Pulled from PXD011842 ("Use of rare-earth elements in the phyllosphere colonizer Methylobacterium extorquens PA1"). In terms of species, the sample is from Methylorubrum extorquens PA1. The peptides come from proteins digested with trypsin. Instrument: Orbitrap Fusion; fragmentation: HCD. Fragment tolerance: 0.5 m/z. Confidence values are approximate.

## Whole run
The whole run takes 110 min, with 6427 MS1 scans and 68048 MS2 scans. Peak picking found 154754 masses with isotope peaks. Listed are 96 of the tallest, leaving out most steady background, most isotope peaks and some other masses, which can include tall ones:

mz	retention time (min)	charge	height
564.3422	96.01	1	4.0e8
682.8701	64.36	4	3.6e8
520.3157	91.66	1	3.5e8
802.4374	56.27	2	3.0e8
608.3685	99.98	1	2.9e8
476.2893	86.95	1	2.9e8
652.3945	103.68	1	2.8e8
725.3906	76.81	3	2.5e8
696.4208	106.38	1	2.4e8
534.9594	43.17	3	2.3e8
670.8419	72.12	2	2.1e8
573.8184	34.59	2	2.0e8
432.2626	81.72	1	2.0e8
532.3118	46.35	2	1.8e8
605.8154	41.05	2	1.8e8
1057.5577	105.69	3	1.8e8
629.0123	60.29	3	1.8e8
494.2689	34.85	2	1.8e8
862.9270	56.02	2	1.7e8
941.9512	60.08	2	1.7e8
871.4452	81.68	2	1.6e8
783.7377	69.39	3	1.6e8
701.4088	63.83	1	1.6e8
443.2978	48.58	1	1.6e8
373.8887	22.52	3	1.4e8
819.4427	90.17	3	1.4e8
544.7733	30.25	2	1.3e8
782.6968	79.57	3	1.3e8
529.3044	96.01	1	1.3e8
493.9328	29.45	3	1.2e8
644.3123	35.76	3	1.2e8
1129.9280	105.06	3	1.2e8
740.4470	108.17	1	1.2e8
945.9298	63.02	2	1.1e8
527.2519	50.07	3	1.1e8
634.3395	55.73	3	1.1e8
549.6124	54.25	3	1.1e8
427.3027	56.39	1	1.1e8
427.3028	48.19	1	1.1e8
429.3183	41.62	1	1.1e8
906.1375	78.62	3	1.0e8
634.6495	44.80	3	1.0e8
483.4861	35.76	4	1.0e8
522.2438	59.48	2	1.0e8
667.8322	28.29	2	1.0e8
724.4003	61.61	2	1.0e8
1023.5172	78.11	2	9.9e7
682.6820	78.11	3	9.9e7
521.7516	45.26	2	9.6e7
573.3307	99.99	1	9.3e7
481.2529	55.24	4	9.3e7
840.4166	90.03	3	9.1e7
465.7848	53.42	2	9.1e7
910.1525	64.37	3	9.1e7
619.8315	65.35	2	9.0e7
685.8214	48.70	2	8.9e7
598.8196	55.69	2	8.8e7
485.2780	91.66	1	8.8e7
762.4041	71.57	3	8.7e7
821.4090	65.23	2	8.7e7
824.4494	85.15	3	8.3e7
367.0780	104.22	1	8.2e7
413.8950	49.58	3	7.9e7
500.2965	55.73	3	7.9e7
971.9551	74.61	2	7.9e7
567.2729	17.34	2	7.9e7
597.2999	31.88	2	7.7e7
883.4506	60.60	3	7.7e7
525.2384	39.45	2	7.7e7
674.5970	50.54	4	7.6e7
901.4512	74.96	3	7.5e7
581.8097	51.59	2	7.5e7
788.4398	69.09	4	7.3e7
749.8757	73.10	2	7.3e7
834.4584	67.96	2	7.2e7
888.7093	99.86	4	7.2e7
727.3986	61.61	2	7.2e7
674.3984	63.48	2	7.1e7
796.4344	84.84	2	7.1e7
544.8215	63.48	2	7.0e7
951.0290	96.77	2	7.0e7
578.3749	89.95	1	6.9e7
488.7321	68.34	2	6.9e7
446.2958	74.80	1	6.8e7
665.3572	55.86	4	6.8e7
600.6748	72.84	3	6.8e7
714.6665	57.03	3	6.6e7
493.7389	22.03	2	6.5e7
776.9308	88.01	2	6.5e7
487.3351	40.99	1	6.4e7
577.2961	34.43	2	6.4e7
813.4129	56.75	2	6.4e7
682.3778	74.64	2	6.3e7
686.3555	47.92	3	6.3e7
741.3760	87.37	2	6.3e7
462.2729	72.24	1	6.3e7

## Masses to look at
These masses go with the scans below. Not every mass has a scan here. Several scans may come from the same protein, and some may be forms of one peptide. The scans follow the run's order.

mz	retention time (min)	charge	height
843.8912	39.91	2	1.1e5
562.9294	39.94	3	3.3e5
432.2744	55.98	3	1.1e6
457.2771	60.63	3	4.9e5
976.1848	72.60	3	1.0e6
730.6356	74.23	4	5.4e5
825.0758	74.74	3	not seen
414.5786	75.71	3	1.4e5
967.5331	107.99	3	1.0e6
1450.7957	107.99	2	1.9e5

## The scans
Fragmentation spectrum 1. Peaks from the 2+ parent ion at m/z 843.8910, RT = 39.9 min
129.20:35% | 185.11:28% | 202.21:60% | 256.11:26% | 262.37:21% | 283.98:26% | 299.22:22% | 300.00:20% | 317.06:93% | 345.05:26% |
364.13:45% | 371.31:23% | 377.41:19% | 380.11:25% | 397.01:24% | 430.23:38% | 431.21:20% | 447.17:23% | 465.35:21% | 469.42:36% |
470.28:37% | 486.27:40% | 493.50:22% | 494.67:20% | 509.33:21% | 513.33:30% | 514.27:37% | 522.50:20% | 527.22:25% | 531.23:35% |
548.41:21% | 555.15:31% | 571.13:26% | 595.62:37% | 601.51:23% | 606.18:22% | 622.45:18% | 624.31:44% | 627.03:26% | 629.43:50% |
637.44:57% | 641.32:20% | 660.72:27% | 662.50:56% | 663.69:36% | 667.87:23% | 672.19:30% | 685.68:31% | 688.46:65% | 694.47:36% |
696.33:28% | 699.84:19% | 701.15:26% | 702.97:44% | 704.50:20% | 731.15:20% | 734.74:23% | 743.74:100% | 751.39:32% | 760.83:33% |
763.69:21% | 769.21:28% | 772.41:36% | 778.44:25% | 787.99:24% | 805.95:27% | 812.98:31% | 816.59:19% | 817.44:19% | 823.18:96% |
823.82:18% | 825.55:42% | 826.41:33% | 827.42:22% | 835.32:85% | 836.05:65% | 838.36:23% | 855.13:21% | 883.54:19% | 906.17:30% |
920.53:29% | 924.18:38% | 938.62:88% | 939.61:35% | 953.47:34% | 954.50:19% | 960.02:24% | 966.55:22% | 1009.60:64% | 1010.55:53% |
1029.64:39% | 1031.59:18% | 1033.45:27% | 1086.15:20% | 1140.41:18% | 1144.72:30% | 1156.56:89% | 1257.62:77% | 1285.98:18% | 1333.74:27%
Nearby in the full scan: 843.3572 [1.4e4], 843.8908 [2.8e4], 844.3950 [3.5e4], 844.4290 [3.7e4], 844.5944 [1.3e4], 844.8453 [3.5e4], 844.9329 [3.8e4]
Best hit: NSDLTFADADYNRGK 0.99
Peaks accounted for: 637.44 (y5), 823.18 (y7 +AD), 938.62 (y8 +D), 1009.60 (y9 +A), 1156.56 (y10 +F), 1257.62 (y11 +T), 629.43 (y11++), 202.21 (b2 +NS), 317.06 (b3 +D), 430.23 (b4 +L), 531.23 (b5 +T), 129.20 (y1-H2O), 920.53 (y8-H2O), 185.11 (b2-NH3), 299.22 (b3-H2O), 513.33 (b5-H2O), 514.27 (b5-NH3), 1033.45 (b10-NH3), 835.32 (precursor-H2O++), 939.61 (y8 M+1)

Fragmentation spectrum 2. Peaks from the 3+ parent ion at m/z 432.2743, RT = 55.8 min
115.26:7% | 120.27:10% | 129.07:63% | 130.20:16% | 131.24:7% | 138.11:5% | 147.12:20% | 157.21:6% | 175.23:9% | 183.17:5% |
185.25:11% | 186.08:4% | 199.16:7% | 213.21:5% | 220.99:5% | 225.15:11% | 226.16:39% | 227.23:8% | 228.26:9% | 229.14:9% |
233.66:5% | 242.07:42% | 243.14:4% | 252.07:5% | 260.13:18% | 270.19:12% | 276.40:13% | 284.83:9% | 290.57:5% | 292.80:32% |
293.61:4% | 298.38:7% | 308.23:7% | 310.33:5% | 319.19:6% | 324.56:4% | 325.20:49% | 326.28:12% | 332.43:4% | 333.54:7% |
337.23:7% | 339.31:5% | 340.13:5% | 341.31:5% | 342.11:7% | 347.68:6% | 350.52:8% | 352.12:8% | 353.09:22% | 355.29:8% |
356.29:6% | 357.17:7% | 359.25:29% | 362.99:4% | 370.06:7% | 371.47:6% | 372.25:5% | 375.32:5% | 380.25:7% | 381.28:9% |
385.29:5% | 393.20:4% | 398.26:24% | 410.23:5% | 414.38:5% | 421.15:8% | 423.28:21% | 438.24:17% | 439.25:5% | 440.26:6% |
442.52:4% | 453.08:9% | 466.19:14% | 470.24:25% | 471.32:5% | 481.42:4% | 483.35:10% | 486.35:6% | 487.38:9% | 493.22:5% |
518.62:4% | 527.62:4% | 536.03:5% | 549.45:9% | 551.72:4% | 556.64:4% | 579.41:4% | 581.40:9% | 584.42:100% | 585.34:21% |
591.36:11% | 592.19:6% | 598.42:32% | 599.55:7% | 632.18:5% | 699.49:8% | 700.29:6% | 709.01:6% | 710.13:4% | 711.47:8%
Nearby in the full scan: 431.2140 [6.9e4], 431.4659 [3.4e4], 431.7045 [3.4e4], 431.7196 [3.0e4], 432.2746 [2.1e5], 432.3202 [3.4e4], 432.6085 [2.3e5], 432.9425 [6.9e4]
Best hit: IKLQIDPQVLK 0.99
Peaks accounted for: 147.12 (y1 +K), 260.13 (y2 +L), 359.25 (y3 +V), 487.38 (y4 +Q), 584.42 (y5 +P), 292.80 (y5++), 699.49 (y6 +D), 591.36 (y10++), 355.29 (b3 +IKL), 483.35 (b4 +Q), 711.47 (b6 +ID), 129.07 (y1-H2O), 225.15 (b2-NH3), 242.07 (b4++ or b2), 585.34 (y5 M+1)

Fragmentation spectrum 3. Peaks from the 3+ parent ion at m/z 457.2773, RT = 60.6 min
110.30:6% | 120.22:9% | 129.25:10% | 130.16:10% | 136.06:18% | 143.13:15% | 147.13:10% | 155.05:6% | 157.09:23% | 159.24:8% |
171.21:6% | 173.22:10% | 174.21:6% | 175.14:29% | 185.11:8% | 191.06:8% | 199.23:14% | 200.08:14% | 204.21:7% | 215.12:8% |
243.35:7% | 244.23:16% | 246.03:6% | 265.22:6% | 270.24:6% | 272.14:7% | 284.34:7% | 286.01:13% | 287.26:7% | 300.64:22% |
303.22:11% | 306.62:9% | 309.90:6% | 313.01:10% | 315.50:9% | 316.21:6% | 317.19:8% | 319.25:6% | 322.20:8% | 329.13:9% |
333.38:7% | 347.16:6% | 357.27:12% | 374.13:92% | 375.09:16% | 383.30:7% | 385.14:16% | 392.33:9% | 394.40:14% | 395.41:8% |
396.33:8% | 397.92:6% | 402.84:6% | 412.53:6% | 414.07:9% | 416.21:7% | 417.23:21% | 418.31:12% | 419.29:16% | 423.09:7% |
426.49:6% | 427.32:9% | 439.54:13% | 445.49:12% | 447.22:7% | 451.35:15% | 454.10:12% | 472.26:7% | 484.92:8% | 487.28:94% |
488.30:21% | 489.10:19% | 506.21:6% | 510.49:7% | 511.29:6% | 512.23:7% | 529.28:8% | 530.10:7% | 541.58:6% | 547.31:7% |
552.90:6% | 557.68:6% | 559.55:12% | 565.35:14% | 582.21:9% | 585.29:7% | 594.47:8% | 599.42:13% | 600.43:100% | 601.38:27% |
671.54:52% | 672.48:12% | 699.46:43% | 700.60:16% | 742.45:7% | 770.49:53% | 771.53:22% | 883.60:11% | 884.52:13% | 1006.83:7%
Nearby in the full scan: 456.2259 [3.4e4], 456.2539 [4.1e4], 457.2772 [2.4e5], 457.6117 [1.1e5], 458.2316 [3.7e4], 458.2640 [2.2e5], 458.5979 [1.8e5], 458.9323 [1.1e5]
Best hit: KSLAEAVALIAQR 0.99
Peaks accounted for: 175.14 (y1 +R), 303.22 (y2 +Q), 374.13 (y3 +A), 487.28 (y4 +I), 244.23 (y4++), 600.43 (y5 +L), 671.54 (y6 +A), 529.28 (b5), 265.22 (b5++), 699.46 (b7 +AV), 883.60 (b9 +AL), 357.27 (y3-NH3), 383.30 (b4-NH3), 300.64 (b6++ or y5++), 770.49 (y7 or b8), 451.35 (precursor-H2O+++), 375.09 (y3 M+1), 488.30 (y4 M+1), 601.38 (y5 M+1), 672.48 (y6 M+1), 700.60 (b7 M+1)

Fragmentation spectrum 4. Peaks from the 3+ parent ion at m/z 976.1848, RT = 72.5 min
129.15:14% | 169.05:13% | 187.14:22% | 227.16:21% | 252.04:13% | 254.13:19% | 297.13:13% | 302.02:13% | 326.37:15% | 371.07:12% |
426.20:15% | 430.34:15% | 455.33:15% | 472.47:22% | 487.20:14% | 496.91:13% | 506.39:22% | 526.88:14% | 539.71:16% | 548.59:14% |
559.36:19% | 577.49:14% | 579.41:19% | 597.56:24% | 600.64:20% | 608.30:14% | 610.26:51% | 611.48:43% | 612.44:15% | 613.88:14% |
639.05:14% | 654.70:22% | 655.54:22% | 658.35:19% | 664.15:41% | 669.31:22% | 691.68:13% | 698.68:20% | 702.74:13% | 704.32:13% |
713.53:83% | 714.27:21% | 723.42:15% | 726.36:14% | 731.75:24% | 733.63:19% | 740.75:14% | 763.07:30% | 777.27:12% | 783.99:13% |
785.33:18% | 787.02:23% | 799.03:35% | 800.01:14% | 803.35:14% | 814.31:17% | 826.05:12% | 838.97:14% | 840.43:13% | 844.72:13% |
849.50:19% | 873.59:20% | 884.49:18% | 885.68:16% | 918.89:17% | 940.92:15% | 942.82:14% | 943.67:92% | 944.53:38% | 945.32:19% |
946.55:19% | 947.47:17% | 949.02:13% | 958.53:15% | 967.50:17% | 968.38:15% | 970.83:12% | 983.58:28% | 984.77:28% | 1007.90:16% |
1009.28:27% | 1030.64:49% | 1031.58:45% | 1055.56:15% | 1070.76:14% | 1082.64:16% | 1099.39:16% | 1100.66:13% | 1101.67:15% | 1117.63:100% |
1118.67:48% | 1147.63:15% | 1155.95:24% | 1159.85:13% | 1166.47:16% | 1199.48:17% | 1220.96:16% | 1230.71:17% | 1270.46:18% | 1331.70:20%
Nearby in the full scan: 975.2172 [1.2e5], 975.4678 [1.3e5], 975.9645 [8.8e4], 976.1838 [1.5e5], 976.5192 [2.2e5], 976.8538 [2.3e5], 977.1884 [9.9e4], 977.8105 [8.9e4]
Best hit: LLVKEGDEVSAGQVVATISSPETEAQLR 0.99
Peaks accounted for: 487.20 (y4), 943.67 (y8), 1030.64 (y9 +S), 1117.63 (y10 +S), 1230.71 (y11 +I), 1331.70 (y12 +T), 227.16 (b2 +LL), 326.37 (b3 +V), 884.49 (b8), 983.58 (b9 +V), 1070.76 (b10 +S), 664.15 (b13++ +AGQ), 713.53 (b14++ +V), 763.07 (b15++ +V), 949.02 (b19++), 1220.96 (b24++), 944.53 (y8 M+1), 1118.67 (y10 M+1)

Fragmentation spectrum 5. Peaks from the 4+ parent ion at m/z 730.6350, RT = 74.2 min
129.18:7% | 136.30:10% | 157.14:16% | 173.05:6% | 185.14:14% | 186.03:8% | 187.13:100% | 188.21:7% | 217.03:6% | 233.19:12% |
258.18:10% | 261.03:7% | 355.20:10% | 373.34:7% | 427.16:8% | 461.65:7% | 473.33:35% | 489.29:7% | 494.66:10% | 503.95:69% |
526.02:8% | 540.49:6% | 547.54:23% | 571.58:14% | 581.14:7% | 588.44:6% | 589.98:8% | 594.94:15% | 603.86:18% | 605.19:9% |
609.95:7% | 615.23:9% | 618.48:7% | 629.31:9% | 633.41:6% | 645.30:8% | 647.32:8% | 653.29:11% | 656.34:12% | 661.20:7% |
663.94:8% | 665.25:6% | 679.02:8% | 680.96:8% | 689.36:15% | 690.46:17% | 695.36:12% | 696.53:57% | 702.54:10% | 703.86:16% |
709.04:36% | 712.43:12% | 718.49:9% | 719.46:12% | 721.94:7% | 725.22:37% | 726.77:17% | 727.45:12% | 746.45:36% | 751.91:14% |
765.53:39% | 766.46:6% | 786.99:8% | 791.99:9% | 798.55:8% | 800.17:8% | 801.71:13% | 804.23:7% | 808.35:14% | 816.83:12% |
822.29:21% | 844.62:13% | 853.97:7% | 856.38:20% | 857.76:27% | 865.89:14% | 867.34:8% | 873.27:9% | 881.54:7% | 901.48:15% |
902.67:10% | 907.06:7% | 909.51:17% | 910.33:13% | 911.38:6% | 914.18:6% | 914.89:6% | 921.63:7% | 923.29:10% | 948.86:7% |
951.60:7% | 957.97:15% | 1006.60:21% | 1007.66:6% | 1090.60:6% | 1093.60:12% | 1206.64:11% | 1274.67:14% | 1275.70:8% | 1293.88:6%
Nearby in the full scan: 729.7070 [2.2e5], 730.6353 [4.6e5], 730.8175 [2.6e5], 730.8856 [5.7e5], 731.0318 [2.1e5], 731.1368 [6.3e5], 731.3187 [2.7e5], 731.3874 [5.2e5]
Best hit: IAPQGPDGPAHLHVPLLISPYGYSTYR 0.90
Peaks accounted for: 689.36 (y5), 746.45 (y6 +G), 909.51 (y7 +Y), 1006.60 (y8 +P), 503.95 (y8++), 1093.60 (y9 +S), 1206.64 (y10 +I), 765.53 (y13++ +PLL), 185.14 (b2 +IA), 857.76 (b17++), 914.18 (b18++ +I), 957.97 (b19++ +S), 718.49 (b8-H2O), 719.46 (b8-NH3), 791.99 (b16-H2O++), 157.14 (a2 or y1-H2O), 547.54 (y9++ or b6-NH3), 136.30 (imm(Y)), 1007.66 (y8 M+1)

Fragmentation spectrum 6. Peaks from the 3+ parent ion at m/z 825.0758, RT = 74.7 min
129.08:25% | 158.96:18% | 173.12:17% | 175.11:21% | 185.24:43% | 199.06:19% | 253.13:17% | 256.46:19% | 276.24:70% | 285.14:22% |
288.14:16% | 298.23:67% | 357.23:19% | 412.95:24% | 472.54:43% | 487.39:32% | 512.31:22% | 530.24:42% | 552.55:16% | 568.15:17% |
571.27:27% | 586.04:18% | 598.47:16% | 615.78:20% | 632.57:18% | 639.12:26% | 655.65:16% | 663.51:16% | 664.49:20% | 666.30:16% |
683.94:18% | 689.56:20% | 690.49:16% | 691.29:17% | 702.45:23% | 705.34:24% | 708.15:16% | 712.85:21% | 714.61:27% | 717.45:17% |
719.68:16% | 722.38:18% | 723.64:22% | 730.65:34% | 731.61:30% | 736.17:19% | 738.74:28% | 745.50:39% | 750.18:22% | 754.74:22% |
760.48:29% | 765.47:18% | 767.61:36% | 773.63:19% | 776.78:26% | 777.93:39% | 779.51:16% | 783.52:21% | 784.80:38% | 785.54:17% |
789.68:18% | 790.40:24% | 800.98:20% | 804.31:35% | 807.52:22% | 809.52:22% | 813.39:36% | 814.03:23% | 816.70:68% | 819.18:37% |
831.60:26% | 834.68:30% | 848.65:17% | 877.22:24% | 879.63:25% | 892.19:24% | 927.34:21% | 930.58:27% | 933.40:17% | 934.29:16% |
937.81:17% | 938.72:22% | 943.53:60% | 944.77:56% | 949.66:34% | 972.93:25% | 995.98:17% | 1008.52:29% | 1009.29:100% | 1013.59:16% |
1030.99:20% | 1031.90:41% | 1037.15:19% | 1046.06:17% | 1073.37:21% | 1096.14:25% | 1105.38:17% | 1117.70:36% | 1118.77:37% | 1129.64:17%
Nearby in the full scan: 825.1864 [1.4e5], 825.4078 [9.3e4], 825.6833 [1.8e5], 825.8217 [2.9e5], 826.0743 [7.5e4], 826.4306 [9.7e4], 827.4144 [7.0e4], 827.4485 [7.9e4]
Against scan 4, the neutral mass is about 453.33 Da lighter. Shared peaks include scan 4's y4, y8 and y10. Moved by the same mass, divided by the ion's charge: scan 4's b9 to 530.24 (b5 here), b19++ to 722.38 (b15++ here).
Best hit: EGDEVSAGQVVATISSPETEAQLR 0.99
Peaks accounted for: 175.11 (y1 +R), 288.14 (y2 +L), 487.39 (y4 +AQ), 717.45 (y6 +TE), 943.53 (y8 +PE), 472.54 (y8++), 1117.70 (y10 +SS), 800.98 (y15++), 530.24 (b5), 745.50 (b8 +SAG), 722.38 (b15++), 512.31 (b5-H2O), 819.18 (precursor-H2O+++)

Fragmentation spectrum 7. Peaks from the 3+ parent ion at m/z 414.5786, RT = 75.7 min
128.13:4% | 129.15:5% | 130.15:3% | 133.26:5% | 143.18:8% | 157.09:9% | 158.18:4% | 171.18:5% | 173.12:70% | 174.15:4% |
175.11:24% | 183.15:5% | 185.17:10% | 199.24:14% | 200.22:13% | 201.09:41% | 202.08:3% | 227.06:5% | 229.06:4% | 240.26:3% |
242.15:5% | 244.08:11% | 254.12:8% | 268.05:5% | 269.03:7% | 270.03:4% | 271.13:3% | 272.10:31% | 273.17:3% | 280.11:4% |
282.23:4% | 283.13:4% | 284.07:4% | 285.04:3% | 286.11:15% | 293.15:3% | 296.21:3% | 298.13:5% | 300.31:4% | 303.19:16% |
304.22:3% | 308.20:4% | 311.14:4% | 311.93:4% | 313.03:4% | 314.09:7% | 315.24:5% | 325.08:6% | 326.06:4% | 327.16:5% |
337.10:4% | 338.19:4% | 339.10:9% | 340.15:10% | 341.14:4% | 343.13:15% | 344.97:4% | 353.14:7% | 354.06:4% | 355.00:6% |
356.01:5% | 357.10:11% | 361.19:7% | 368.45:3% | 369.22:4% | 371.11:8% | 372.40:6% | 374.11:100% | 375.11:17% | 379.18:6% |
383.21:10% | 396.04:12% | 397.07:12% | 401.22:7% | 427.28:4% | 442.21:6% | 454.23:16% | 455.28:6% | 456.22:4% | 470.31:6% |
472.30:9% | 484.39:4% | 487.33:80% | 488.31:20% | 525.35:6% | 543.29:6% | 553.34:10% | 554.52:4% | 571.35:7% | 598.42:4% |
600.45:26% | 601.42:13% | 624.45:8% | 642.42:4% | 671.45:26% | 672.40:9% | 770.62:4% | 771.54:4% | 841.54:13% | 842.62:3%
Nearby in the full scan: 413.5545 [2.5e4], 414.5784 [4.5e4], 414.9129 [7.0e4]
Compared with scan 3, the neutral mass is about 128.10 Da lighter. Recurring here: scan 3's y1, y2, y3, y4, y5 and y6. Moved by the same mass: scan 3's b5 to 401.22 (b4 here), b7 to 571.35 (b6 here).
Best hit: SLAEAVALIAQR 0.99
Peaks accounted for: 175.11 (y1 +R), 303.19 (y2 +Q), 374.11 (y3 +A), 487.33 (y4 +I), 600.45 (y5 +L), 671.45 (y6 +A), 841.54 (y8 +AV), 201.09 (b2 +SL), 272.10 (b3 +A), 401.22 (b4 +E), 472.30 (b5 +A), 571.35 (b6 +V), 642.42 (b7 +A), 157.09 (y1-H2O), 183.15 (b2-H2O), 254.12 (b3-H2O), 383.21 (b4-H2O), 454.23 (b5-H2O), 553.34 (b6-H2O), 173.12 (a2), 244.08 (a3 or y4++), 286.11 (b6++ or y2-NH3), 375.11 (y3 M+1), 455.28 (b5-H2O M+1), 488.31 (y4 M+1), 554.52 (b6-H2O M+1), 601.42 (y5 M+1), 672.40 (y6 M+1), 842.62 (y8 M+1)

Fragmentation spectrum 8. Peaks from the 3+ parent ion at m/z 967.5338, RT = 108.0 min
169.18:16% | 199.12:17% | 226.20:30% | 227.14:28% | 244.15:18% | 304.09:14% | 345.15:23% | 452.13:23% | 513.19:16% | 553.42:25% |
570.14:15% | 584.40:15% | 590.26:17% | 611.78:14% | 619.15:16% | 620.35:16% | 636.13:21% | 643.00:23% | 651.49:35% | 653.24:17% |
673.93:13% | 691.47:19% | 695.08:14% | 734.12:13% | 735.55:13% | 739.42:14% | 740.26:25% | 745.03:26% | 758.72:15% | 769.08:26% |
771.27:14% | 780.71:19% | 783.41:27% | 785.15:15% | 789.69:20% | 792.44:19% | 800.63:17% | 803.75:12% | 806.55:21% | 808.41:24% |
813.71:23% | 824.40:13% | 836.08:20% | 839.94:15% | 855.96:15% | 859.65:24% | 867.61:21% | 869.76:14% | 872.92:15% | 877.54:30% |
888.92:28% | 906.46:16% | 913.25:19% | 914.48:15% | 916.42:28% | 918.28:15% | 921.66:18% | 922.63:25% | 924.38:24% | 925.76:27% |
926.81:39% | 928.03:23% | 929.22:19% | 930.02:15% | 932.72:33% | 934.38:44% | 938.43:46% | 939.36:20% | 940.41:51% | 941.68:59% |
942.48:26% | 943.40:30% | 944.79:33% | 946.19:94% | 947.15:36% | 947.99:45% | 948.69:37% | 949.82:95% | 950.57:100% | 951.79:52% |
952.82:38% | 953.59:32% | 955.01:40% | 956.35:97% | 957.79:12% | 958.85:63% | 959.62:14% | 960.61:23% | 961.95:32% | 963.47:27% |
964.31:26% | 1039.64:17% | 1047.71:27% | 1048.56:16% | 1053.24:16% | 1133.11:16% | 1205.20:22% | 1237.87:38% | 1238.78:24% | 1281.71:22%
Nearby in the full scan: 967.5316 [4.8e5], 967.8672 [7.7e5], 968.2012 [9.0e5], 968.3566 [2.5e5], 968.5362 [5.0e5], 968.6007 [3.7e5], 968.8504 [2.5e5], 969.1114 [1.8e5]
Best hit: IILDPVPQYVVPATISFVAADAQFTPK 0.99
Peaks accounted for: 244.15 (y2 +PK), 345.15 (y3 +T), 691.47 (y6 +AQF), 806.55 (y7 +D), 877.54 (y8 +A), 948.69 (y9 +A), 1047.71 (y10 +V), 1281.71 (y12 +SF), 651.49 (b6), 1039.64 (b9 +PQY), 1237.87 (b11 +VV), 1205.20 (b23++), 226.20 (y2-H2O), 961.95 (precursor-H2O+++), 1048.56 (y10 M+1), 1238.78 (b11 M+1)

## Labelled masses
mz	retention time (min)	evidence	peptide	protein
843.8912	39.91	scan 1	NSDLTFADADYNRGK	Efflux transporter periplasmic adaptor subunit (A0A1S1P8C5)
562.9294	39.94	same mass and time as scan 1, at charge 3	NSDLTFADADYNRGK	Efflux transporter periplasmic adaptor subunit (A0A1S1P8C5)
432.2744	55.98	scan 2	IKLQIDPQVLK	Efflux transporter periplasmic adaptor subunit (A0A1S1P8C5)
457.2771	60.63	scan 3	KSLAEAVALIAQR	Efflux transporter periplasmic adaptor subunit (A0A1S1P8C5)
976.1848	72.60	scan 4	LLVKEGDEVSAGQVVATISSPETEAQLR	Efflux transporter periplasmic adaptor subunit (A0A1S1P8C5)
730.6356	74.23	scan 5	IAPQGPDGPAHLHVPLLISPYGYSTYR	5-hydroxyisourate hydrolase (B7KWU4)
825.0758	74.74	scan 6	EGDEVSAGQVVATISSPETEAQLR	Efflux transporter periplasmic adaptor subunit (A0A1S1P8C5)
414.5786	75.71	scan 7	SLAEAVALIAQR	Efflux transporter periplasmic adaptor subunit (A0A1S1P8C5)
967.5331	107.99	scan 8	IILDPVPQYVVPATISFVAADAQFTPK	Efflux transporter periplasmic adaptor subunit (A0A1S1P8C5)
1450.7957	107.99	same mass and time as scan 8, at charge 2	IILDPVPQYVVPATISFVAADAQFTPK	Efflux transporter periplasmic adaptor subunit (A0A1S1P8C5)

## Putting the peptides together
- Scans 1, 2, 3, 4, 6, 7 and 8: 7 peptides of Efflux transporter periplasmic adaptor subunit (BK022_05505, A0A1S1P8C5, Methylorubrum extorquens). These scans cover residues 78-105, 116-143, 259-285 and 300-310 of its 343 residues.